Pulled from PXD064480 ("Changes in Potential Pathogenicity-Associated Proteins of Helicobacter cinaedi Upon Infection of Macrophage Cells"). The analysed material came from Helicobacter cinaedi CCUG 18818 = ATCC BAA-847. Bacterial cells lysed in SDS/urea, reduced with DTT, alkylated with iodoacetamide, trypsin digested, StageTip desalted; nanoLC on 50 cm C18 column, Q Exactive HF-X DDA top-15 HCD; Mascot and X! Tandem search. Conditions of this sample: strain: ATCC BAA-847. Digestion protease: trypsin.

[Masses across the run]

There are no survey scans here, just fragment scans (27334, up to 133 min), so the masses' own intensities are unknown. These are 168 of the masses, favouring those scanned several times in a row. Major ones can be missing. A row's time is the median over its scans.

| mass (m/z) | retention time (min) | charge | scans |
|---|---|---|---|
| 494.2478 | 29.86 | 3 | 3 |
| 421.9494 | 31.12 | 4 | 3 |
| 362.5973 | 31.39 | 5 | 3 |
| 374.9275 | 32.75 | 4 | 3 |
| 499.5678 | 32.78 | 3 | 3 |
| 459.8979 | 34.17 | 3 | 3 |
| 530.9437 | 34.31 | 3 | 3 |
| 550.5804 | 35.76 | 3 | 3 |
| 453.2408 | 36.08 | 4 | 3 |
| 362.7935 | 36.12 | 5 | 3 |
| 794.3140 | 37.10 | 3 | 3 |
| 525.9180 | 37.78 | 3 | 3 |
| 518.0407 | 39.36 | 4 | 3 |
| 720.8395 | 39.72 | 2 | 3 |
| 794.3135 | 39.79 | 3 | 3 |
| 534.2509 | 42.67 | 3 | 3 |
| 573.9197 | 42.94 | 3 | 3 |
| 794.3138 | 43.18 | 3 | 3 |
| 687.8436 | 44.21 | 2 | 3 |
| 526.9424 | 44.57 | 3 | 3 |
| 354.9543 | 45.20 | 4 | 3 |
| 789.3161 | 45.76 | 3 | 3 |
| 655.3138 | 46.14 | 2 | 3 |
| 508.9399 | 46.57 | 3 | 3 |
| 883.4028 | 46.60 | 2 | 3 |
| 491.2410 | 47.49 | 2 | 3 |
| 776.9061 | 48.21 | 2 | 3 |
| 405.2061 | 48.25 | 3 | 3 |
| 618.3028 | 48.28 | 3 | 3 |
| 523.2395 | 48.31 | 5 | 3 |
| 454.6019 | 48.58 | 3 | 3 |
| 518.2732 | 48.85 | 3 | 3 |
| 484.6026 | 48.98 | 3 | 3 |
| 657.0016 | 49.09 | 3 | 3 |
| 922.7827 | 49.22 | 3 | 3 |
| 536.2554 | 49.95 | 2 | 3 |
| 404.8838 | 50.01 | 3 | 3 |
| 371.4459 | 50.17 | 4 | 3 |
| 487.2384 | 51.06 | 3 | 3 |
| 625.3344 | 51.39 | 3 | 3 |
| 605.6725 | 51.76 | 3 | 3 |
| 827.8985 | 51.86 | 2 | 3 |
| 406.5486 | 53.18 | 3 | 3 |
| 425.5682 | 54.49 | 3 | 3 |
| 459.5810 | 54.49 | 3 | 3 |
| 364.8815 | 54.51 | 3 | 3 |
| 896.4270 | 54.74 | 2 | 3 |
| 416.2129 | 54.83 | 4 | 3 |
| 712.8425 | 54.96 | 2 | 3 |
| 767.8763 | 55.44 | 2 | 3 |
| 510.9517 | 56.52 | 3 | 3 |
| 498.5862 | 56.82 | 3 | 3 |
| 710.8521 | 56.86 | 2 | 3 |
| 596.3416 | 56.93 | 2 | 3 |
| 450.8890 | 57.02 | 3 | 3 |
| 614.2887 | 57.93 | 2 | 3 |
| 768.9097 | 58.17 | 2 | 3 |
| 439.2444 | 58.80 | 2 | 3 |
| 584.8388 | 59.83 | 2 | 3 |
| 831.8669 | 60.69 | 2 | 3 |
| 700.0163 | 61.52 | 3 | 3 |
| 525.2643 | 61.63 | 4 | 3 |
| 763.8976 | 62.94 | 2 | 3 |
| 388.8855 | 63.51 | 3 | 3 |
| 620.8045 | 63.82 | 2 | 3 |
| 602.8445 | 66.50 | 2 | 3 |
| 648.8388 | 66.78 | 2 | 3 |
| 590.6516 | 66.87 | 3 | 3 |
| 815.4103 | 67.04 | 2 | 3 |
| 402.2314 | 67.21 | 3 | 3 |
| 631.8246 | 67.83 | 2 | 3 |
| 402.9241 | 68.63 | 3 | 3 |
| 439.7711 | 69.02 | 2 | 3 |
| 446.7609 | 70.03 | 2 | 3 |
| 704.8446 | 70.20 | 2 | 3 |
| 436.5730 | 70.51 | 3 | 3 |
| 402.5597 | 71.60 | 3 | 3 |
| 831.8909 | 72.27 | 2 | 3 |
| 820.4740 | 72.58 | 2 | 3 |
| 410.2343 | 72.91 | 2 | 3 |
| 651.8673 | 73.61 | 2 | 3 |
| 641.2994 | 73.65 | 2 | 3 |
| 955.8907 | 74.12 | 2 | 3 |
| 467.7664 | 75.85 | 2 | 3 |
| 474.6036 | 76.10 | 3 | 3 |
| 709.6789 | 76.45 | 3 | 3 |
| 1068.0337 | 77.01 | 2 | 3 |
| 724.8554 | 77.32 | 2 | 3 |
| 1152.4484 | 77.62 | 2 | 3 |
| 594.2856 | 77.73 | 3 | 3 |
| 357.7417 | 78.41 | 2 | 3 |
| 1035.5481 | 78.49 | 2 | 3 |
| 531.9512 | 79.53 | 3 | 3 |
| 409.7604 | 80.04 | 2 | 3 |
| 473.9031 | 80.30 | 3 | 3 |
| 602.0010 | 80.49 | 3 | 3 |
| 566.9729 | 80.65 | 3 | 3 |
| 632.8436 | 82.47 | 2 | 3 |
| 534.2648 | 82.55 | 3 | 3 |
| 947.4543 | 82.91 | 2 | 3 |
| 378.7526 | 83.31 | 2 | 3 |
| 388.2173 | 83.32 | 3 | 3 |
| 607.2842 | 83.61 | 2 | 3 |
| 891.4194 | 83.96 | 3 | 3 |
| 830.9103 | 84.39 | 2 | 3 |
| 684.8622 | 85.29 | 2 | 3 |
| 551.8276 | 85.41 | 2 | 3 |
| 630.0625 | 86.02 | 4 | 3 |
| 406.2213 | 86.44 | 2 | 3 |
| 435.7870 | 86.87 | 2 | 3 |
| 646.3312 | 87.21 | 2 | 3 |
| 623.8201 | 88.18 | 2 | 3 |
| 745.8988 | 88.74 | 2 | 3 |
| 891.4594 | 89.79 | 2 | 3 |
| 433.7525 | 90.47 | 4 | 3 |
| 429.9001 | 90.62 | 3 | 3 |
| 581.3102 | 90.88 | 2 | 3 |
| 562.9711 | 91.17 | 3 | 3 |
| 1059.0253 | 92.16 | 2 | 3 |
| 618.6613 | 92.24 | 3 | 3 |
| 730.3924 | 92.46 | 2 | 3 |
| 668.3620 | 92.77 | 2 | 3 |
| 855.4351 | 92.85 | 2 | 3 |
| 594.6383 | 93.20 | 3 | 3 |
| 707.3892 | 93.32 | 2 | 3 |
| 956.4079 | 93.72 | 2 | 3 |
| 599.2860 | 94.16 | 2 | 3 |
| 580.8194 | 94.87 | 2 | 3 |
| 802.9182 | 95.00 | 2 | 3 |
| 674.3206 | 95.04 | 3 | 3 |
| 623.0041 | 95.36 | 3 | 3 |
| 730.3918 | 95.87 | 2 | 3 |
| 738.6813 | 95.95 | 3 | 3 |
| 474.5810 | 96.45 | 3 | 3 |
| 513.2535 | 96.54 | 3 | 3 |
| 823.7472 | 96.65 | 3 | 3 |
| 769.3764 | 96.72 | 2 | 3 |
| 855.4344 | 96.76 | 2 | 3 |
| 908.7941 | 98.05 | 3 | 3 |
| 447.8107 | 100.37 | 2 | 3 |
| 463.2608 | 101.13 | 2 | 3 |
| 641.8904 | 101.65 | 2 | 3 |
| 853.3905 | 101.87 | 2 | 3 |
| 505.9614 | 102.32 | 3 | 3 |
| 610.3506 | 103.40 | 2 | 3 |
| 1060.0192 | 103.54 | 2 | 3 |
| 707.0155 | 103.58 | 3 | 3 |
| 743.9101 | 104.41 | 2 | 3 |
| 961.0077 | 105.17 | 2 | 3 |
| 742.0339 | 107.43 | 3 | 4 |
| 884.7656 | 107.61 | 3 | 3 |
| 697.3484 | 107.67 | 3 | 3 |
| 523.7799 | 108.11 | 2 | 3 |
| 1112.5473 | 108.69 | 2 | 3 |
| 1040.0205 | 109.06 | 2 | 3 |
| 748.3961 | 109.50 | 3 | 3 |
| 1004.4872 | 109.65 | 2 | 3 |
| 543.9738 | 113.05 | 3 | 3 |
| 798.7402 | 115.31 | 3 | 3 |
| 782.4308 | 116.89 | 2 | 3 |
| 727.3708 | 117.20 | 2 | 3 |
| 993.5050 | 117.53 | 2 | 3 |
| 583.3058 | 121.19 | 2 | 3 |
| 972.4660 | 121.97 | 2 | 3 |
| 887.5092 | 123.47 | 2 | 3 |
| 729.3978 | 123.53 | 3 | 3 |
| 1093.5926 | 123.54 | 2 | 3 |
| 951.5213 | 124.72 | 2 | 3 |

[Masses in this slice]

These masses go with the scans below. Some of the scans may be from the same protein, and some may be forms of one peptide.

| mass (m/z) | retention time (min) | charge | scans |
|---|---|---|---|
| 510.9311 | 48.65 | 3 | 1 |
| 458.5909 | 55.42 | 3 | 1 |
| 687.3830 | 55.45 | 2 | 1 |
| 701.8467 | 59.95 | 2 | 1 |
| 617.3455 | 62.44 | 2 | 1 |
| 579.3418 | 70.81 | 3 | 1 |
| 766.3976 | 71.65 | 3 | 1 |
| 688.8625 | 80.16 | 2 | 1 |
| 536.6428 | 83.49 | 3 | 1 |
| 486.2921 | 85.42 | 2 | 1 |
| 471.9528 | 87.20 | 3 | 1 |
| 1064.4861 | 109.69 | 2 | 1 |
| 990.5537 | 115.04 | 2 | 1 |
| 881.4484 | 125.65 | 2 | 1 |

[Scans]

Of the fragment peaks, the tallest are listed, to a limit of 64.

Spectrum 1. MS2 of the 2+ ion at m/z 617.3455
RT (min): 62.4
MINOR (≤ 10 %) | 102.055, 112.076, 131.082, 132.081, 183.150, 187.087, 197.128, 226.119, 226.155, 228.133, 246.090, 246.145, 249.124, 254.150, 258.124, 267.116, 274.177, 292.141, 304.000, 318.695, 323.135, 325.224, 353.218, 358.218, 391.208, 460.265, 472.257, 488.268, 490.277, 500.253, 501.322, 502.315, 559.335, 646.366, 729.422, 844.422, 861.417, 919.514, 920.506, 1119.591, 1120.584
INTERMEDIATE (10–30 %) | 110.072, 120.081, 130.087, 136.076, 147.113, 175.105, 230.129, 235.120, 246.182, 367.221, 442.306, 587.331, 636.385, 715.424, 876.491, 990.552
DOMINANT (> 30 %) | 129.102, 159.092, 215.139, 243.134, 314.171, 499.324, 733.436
Explained peaks: E immonium = 102.06; H immonium = 110.07; y1-H2O = 129.10; y1-NH3 = 130.09; y1 = 147.11; W immonium = 159.09; PV internal = 197.13; a2 = 215.14; AW-CO internal = 230.13; PH internal = 235.12; b2 = 243.13; y2 = 246.18; GPV internal = 254.15; AW internal = 258.12; PHG internal = 292.14; b3 = 314.17; y6 2+ = 318.70; GPVV internal = 353.22; y7 2+ = 367.22; HGPV internal = 391.21; y4 = 442.31; y8 2+ = 460.27; a4 = 472.26; y5 = 499.32; b4 = 500.25; PHGPVV internal = 587.33; y6 = 636.39; y7 = 733.44; y8 = 919.51; y9 = 990.55; y10 = 1119.59
Peptide candidates:
1. IEAWPHGPVVK selected as M+1 - 0.90
From: Prophage protein (HCBAA847_1873, A0AAI8MP07)

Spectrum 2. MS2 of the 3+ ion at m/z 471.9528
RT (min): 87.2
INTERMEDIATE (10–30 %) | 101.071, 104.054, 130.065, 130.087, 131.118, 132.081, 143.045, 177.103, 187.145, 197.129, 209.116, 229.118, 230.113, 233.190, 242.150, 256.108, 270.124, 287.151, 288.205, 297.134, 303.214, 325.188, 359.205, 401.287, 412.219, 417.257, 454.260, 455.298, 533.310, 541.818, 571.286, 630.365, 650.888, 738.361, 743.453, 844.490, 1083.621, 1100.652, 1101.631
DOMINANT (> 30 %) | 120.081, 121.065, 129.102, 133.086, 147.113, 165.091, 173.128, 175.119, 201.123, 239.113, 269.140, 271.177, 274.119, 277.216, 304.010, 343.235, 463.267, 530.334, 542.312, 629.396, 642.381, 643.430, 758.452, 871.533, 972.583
Explained peaks: Q immonium = 101.07; y1-H2O = 129.10; y1-NH3 = 130.09; y1 = 147.11; a2 = 173.13; b2 = 201.12; y2 = 303.21; y3 = 417.26; y9-H2O 2+ = 541.82; y9-NH3 2+ = 542.31; y5 = 643.43; y11 2+ = 650.89; y6 = 758.45; y7 = 871.53; y8 = 972.58; y9-NH3 = 1083.62; y9 = 1100.65
Peptide candidates:
1. ISLQTIDIINRK - 0.99
From: Uncharacterized protein (HCBAA847_1491, A0AAI8MNF7)

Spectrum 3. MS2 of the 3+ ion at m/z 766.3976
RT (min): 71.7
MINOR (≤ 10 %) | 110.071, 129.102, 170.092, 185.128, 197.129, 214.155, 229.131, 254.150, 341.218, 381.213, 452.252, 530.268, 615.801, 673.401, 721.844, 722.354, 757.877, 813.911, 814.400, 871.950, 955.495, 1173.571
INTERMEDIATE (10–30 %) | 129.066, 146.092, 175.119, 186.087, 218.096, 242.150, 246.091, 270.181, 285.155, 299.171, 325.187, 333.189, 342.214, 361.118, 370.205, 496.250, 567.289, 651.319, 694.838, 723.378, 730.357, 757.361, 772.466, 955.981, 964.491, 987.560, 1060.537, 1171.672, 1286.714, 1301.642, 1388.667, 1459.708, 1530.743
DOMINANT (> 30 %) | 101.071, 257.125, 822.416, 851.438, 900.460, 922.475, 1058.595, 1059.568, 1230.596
Explained peaks: a2 = 101.07; H immonium = 110.07; b2 = 129.07; y1 = 175.12; IA internal = 185.13; GQ internal = 186.09; QI-CO internal = 214.16; a3 = 229.13; QI internal = 242.15; b3 = 257.13; GVI internal = 270.18; QGV internal = 285.16; GQI internal = 299.17; y3 = 333.19; GVIA internal = 341.22; a4 = 342.21; b4 = 370.21; y4 = 496.25; y10 2+ = 530.27; y5 = 567.29; y12 2+ = 615.80; y13 2+ = 651.32; y14 2+ = 694.84; y15-NH3 2+ = 721.84; y7 = 723.38; y15 2+ = 730.36; y16-NH3 2+ = 757.36; y17 2+ = 822.42; y8 = 851.44; y18 2+ = 871.95; y19 2+ = 900.46; y9 = 922.48; y20-H2O 2+ = 955.50; y20-NH3 2+ = 955.98; y20 2+ = 964.49; y11 = 1173.57; y12 = 1230.60; y13 = 1301.64; y14 = 1388.67; y15 = 1459.71; y16 = 1530.74
Peptide candidates:
1. AGQIQGVIAASAGNHAQGVAYSAR - 0.99
From: Threonine ammonia-lyase (cysK, A0AAI8MP22)
Further peaks fit a co-eluting peptide: NMDIASQVEQIKR [z=2] - b2 = 246.09; b3 = 361.12; y5 = 673.40; y6 = 772.47; y8 = 987.56; y9 = 1058.60; y10 = 1171.67; y11 = 1286.71

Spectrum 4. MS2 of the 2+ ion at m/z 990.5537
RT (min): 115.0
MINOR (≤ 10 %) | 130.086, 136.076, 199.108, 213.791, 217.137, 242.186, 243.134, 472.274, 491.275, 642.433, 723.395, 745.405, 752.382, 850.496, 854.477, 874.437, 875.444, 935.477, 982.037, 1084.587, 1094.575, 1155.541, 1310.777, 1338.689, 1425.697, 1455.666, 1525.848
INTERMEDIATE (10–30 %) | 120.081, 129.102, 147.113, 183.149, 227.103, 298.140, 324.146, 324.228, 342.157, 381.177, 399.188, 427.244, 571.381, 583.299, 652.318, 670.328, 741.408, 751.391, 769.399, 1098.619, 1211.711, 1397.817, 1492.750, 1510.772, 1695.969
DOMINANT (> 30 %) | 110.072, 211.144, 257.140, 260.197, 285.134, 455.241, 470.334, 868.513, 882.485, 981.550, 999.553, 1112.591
Explained peaks: H immonium = 110.07; F immonium = 120.08; y1-H2O = 129.10; y1-NH3 = 130.09; y1 = 147.11; PL-CO internal = 183.15; TP internal = 199.11; PL internal = 211.14; PE internal = 227.10; y2-H2O = 242.19; a2 = 257.14; y2 = 260.20; b2 = 285.13; PEA internal = 298.14; b3-H2O = 324.15; PLL internal = 324.23; b3 = 342.16; PEAT internal = 399.19; a4 = 427.24; b4 = 455.24; y4 = 470.33; b9 2+ = 491.28; y5 = 571.38; b5 = 583.30; b6-H2O = 652.32; b6 = 670.33; a7 = 741.41; b7-H2O = 751.39; b7 = 769.40; y8-H2O = 850.50; y8 = 868.51; b8 = 882.49; b9 = 981.55; parent-NH3 2+ = 982.04; y9 = 999.55; b10-H2O = 1094.58; y10 = 1098.62; b10 = 1112.59; y11 = 1211.71; y12 = 1310.78; b12 = 1338.69; y13 = 1397.82; b14-H2O = 1492.75; b14 = 1510.77; y16 = 1695.97
Peptide candidates:
1. HFGIQSVIVMPEATPLLK - 0.99
From: Threonine ammonia-lyase (cysK, A0AAI8MP22)

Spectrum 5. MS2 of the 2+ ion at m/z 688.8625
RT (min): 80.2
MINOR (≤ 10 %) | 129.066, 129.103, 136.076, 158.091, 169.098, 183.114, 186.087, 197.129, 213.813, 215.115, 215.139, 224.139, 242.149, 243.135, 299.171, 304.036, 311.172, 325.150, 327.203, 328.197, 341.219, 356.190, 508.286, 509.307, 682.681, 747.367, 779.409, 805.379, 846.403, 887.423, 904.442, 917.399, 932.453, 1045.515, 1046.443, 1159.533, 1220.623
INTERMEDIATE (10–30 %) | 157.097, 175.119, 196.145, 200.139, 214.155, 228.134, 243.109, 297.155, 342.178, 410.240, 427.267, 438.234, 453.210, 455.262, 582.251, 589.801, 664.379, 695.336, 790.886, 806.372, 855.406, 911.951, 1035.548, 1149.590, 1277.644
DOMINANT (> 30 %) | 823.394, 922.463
Explained peaks: GA internal = 129.07; a2 = 129.10; Y immonium = 136.08; b2 = 157.10; y1-NH3 = 158.09; y1 = 175.12; AN internal = 186.09; a3 = 200.14; QI-CO internal = 214.16; IE-CO internal = 215.14; b3 = 228.13; QI internal = 242.15; GAN internal = 243.11; IE internal = 243.14; ANI internal = 299.17; b4-NH3 = 325.15; NIV internal = 327.20; IVQ internal = 341.22; b4 = 342.18; GANI internal = 356.19; a5 = 427.27; b5-NH3 = 438.23; y3 = 453.21; b5 = 455.26; y4 = 582.25; b7-H2O = 664.38; y5 = 695.34; y6-H2O = 805.38; y6-NH3 = 806.37; y6 = 823.39; y7 = 922.46; y8 = 1035.55; y9 = 1149.59; y10 = 1220.62; y11 = 1277.64
Peptide candidates:
1. VGANIVQIEYDR - 0.99
From: Threonine ammonia-lyase (cysK, A0AAI8MP22)

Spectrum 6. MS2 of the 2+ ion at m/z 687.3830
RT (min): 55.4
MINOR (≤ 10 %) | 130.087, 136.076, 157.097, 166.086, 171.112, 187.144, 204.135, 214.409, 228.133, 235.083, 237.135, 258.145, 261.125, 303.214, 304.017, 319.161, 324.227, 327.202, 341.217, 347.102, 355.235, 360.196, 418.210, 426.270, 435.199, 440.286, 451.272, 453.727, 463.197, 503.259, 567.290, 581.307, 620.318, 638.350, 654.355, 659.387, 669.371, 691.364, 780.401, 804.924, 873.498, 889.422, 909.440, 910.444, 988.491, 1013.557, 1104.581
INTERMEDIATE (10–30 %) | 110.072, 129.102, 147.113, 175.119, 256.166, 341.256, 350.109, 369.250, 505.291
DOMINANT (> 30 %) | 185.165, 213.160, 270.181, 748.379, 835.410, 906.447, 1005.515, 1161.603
Explained peaks: GV-CO internal = 129.10; GV internal = 157.10; IG internal = 171.11; y1 = 175.12; a2 = 185.17; b2 = 213.16; GVV internal = 256.17; VAS internal = 258.15; b3 = 270.18; y2 = 303.21; GVVA internal = 327.20; a4 = 341.26; b4 = 369.25; y8 2+ = 418.21; y9 2+ = 453.73; y10 2+ = 503.26; y4 = 505.29; y12 2+ = 581.31; y5 = 620.32; y7 = 748.38; y8 = 835.41; y9-NH3 = 889.42; y9 = 906.45; y10-NH3 = 988.49; y10 = 1005.52; y11 = 1104.58; y12 = 1161.60
Peptide candidates:
1. VIGVVASGADAMKR - 0.99
From: Threonine ammonia-lyase (cysK, A0AAI8MP22)

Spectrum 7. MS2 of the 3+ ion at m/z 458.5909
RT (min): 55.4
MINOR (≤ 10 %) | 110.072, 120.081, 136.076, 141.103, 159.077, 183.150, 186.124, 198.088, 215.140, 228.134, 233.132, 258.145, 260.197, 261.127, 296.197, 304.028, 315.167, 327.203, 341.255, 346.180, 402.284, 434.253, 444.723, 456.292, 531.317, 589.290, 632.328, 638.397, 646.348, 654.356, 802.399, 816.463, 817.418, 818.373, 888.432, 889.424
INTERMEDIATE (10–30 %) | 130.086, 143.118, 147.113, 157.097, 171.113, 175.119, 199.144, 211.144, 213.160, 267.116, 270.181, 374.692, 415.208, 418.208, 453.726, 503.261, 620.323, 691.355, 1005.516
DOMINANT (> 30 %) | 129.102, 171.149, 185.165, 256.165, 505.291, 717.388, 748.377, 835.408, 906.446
Same neutral mass as scan 6, in a different charge state and at about the same time. The peaks in common include scan 6's y5, y7, y8, y8 2+, y9, y9 2+, y10 and y10 2+.
Explained peaks: GV-CO internal = 129.10; IG-CO internal = 143.12; GV internal = 157.10; AS internal = 159.08; IG internal = 171.11; VV-CO internal = 171.15; y1 = 175.12; a2 = 185.17; VV internal = 199.14; b2 = 213.16; GVV internal = 256.17; VAS internal = 258.15; b3 = 270.18; VASG internal = 315.17; GVVA internal = 327.20; y6 2+ = 346.18; y7 2+ = 374.69; y8 2+ = 418.21; y3 = 434.25; y9-H2O 2+ = 444.72; y9 2+ = 453.73; y10 2+ = 503.26; y4 = 505.29; y5 = 620.32; y6 = 691.36; y7 = 748.38; y8 = 835.41; y9-H2O = 888.43; y9-NH3 = 889.42; y9 = 906.45; y10 = 1005.52
Peptide candidates:
1. VIGVVASGADAMKR - 0.99
From: Threonine ammonia-lyase (cysK, A0AAI8MP22)

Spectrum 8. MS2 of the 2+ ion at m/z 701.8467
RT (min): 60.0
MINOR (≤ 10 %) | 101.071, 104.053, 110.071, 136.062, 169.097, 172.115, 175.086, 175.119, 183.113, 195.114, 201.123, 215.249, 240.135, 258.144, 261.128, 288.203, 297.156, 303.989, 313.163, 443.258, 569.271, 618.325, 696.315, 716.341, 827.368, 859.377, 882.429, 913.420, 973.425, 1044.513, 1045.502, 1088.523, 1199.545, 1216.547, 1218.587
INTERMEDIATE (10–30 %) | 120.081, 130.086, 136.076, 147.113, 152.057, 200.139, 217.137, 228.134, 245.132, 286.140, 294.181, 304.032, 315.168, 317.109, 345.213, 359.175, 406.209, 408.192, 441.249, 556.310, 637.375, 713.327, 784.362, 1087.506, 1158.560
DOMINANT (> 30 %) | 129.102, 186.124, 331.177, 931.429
Explained peaks: Q immonium = 101.07; M immonium = 104.05; y1-H2O = 129.10; y1-NH3 = 130.09; y1 = 147.11; a2 = 217.14; b2 = 245.13; NIS-H2O internal = 297.16; NIS internal = 315.17; a3 = 331.18; y3 = 345.21; b3 = 359.18; y4-H2O = 441.25; y5 = 556.31; y6 = 716.34; y7-NH3 = 827.37; y8-H2O = 913.42; y8 = 931.43; y9 = 1044.51; y10 = 1158.56
Peptide candidates:
1. MLNISQC[Carbamidomethyl]PNPTK - 0.99
From: Uncharacterized protein (HCBAA847_1491, A0AAI8MNF7)

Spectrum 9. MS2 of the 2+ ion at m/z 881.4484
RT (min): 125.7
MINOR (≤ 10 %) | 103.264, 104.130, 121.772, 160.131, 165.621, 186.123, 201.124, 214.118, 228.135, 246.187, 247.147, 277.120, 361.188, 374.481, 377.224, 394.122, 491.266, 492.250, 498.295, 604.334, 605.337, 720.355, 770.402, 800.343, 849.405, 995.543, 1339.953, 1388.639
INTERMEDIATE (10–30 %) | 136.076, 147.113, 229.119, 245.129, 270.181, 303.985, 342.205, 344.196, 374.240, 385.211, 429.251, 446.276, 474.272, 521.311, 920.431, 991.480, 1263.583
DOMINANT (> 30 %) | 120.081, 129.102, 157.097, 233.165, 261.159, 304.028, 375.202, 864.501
Explained peaks: F immonium = 120.08; y1-H2O = 129.10; Y immonium = 136.08; y1 = 147.11; ID-CO internal = 201.12; LN internal = 228.14; ID internal = 229.12; a2 = 233.17; PF internal = 245.13; FV internal = 247.15; b2 = 261.16; IID internal = 342.21; PFV internal = 344.20; b3 = 374.24; FLN internal = 375.20; DYD internal = 394.12; VFLN internal = 474.27; PFVF internal = 491.27; y4 = 521.31; y7 = 864.50; y8 = 995.54; b11 = 1388.64
Peptide candidates:
1. FIIDYDMPFVFLNK - 0.98
From: Uncharacterized protein (HCBAA847_1491, A0AAI8MNF7)

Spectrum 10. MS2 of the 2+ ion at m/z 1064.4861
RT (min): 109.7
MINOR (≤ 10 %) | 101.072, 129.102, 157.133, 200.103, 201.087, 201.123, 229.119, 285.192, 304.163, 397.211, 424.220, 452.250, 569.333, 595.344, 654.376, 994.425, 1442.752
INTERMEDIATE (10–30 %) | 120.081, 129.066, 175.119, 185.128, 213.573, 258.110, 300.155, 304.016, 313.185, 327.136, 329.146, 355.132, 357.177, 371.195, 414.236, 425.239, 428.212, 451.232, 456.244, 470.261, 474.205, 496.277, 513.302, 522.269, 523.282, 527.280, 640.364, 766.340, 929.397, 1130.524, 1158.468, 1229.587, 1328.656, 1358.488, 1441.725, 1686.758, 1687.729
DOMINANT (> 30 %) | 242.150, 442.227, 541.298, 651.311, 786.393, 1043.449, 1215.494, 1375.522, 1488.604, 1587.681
Explained peaks: GA-CO internal = 101.07; F immonium = 120.08; GA internal = 129.07; a2 = 157.13; y1 = 175.12; b2 = 185.13; AE internal = 201.09; EV-CO internal = 201.12; EV internal = 229.12; b3 = 242.15; GAE internal = 258.11; a4 = 285.19; AEV internal = 300.16; y2 = 304.16; b4 = 313.19; GAEV internal = 357.18; LGAE internal = 371.20; a5 = 414.24; b5-H2O = 424.22; b5 = 442.23; y3 = 451.23; a6 = 513.30; y4 = 522.27; b6-H2O = 523.28; b6 = 541.30; b7 = 640.36; y5 = 651.31; y6 = 766.34; y7 = 929.40; y8 = 1043.45; y9 = 1158.47; y10 = 1215.49; y11-NH3 = 1358.49; y11 = 1375.52; y12 = 1488.60; y13 = 1587.68; y14 = 1686.76
Peptide candidates:
1. ALGAEVVLC[Carbamidomethyl]GDNYDEAFER - 0.99
From: Threonine ammonia-lyase (cysK, A0AAI8MP22)

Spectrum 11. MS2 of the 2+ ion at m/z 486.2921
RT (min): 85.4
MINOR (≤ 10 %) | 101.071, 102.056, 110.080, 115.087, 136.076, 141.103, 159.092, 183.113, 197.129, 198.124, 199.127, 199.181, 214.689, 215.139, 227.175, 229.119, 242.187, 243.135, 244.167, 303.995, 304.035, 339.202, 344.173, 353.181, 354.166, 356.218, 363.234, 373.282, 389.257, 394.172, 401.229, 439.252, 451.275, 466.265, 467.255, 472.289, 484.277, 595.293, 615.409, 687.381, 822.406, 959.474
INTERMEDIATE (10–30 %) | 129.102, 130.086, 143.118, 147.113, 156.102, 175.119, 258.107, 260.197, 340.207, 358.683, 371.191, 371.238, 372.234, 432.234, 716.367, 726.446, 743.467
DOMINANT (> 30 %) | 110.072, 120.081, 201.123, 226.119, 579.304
Explained peaks: Q immonium = 101.07; E immonium = 102.06; y1-H2O = 129.10; y1-NH3 = 130.09; y1 = 147.11; a2 = 201.12; b2 = 229.12; y2-H2O = 242.19; y2 = 260.20; IQE-H2O internal = 353.18; EII internal = 356.22; y6-H2O 2+ = 363.23; IQE internal = 371.19; y6 2+ = 372.23; y3 = 373.28; IQEI internal = 484.28; y5 = 615.41; y6-NH3 = 726.45; y6 = 743.47
Peptide candidates:
1. DIQEIIIK - 0.99
From: Uncharacterized protein (HCBAA847_1491, A0AAI8MNF7)

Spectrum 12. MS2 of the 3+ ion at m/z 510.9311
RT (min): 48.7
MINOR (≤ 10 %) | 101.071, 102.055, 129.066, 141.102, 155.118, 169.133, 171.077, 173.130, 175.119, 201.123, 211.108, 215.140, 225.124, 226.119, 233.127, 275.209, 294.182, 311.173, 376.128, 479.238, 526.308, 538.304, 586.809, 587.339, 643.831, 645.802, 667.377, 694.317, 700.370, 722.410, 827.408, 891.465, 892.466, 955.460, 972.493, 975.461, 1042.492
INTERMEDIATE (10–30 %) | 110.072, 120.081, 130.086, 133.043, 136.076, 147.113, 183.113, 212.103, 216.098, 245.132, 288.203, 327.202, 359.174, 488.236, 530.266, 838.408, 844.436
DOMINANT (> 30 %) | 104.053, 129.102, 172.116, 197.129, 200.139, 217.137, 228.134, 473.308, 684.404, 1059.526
Against scan 8, this peptide measures about 128.09 Da heavier. The peaks in common include that scan's b2, b3 and y1. Shifted by that mass: scan 8's y3 to 473.31 (y4 here), y5 to 684.40 (y6 here), y6 to 844.44 (y7 here), y8 to 1059.53 (y9 here).
Explained peaks: Q immonium = 101.07; M immonium = 104.05; y1-H2O = 129.10; y1-NH3 = 130.09; C(cam) immonium = 133.04; y1 = 147.11; IS-CO internal = 173.13; IS-H2O internal = 183.11; LN-CO internal = 200.14; IS internal = 201.12; PN internal = 212.10; SQ internal = 216.10; a2 = 217.14; LN internal = 228.13; b2 = 245.13; y2 = 275.21; y5 2+ = 294.18; PTK internal = 327.20; b3 = 359.17; SQC[Carbamidomethyl] internal = 376.13; y4 = 473.31; y9 2+ = 530.27; y10 2+ = 586.81; y11 2+ = 643.83; y6-NH3 = 667.38; y6 = 684.40; y12 2+ = 700.37; y7-NH3 = 827.41; y7 = 844.44; y8-NH3 = 955.46; y8 = 972.49; y9-NH3 = 1042.49; y9 = 1059.53
Peptide candidates:
1. MLNISQC[Carbamidomethyl]PNPTKK - 0.99
From: Uncharacterized protein (HCBAA847_1491, A0AAI8MNF7)

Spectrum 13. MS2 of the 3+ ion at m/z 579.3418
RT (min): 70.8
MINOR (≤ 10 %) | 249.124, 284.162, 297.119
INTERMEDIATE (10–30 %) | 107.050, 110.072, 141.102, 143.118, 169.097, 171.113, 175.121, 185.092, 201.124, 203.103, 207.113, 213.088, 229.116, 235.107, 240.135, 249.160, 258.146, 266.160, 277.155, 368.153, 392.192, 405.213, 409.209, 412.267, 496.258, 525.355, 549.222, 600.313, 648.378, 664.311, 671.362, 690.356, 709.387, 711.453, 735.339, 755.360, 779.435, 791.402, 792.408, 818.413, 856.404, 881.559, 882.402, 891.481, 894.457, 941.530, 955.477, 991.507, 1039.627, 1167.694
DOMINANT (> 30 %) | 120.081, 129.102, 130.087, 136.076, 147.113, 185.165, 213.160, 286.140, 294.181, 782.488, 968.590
Explained peaks: H immonium = 110.07; y1-H2O = 129.10; y1-NH3 = 130.09; y1 = 147.11; a2 = 185.17; b2 = 213.16; ASV-H2O internal = 240.14; ASV internal = 258.15; VEG internal = 286.14; y3 = 412.27; y4 = 525.36; y14 2+ = 648.38; y6 = 711.45; y7 = 782.49; y8 = 881.56; y9 = 968.59; y10 = 1039.63; y12 = 1167.69
Peptide candidates:
1. LVVEGAGAASVASVLHKK - 0.99
From: Threonine ammonia-lyase (cysK, A0AAI8MP22)

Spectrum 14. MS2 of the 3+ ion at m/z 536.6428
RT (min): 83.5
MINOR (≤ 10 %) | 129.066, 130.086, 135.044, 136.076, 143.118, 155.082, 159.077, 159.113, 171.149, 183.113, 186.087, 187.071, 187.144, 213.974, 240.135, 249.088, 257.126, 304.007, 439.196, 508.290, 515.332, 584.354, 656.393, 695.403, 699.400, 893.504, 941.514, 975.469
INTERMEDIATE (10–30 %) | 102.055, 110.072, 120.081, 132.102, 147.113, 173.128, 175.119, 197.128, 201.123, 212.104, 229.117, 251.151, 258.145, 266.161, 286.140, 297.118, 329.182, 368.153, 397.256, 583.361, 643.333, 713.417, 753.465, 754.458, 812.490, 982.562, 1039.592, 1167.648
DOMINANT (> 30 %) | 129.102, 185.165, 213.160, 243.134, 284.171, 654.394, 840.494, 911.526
Compared with scan 13, this peptide measures about 128.10 Da lighter. The peaks in common include scan 13's b2 and y1. Moved by the same mass: that scan's y3 to 284.17 (y2 here), y4 to 397.26 (y3 here), y6 to 583.36 (y5 here), y7 to 654.39 (y6 here), y8 to 753.47 (y7 here).
Explained peaks: E immonium = 102.06; H immonium = 110.07; GA internal = 129.07; y1-H2O = 129.10; y1-NH3 = 130.09; y1 = 147.11; AS internal = 159.08; a2 = 185.17; GAG internal = 186.09; EG internal = 187.07; VE-CO internal = 201.12; b2 = 213.16; VE internal = 229.12; ASV-H2O internal = 240.14; LH internal = 251.15; GAGA internal = 257.13; ASV internal = 258.15; y2-H2O = 266.16; y2 = 284.17; VEG internal = 286.14; AASV internal = 329.18; y3 = 397.26; y5 = 583.36; y6 = 654.39; y7 = 753.47; y8 = 840.49; y9 = 911.53; y10 = 982.56; y11 = 1039.59; y13 = 1167.65
Peptide candidates:
1. LVVEGAGAASVASVLHK - 0.99
From: Threonine ammonia-lyase (cysK, A0AAI8MP22)

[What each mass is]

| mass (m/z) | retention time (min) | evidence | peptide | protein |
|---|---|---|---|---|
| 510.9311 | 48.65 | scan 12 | MLNISQC[Carbamidomethyl]PNPTKK | Uncharacterized protein (A0AAI8MNF7) |
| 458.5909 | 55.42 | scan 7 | VIGVVASGADAMKR | cysK |
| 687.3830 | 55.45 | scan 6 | VIGVVASGADAMKR | cysK |
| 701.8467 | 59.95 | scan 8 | MLNISQC[Carbamidomethyl]PNPTK | Uncharacterized protein (A0AAI8MNF7) |
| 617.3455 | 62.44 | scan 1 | IEAWPHGPVVK selected as M+1 | Prophage protein (A0AAI8MP07) |
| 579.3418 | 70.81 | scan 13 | LVVEGAGAASVASVLHKK | cysK |
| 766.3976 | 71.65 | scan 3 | AGQIQGVIAASAGNHAQGVAYSAR | cysK |
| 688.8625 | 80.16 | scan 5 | VGANIVQIEYDR | cysK |
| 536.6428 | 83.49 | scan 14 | LVVEGAGAASVASVLHK | cysK |
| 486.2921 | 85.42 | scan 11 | DIQEIIIK | Uncharacterized protein (A0AAI8MNF7) |
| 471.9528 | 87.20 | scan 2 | ISLQTIDIINRK | Uncharacterized protein (A0AAI8MNF7) |
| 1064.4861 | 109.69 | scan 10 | ALGAEVVLC[Carbamidomethyl]GDNYDEAFER | cysK |
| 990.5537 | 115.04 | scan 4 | HFGIQSVIVMPEATPLLK | cysK |
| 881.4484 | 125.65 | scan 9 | FIIDYDMPFVFLNK | Uncharacterized protein (A0AAI8MNF7) |

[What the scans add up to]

- Scans 2, 8, 9, 11 and 12: 5 peptides of Uncharacterized protein (HCBAA847_1491, A0AAI8MNF7). These scans cover residues 117-129, 229-236, 249-262 and 311-322 of its 508 residues.
- Scans 3, 4, 5, 6, 7, 10, 13 and 14: 7 peptides of Threonine ammonia-lyase (cysK, A0AAI8MP22). These scans cover residues 74-115, 121-139, 207-220, 281-298 and 359-370 of its 412 residues.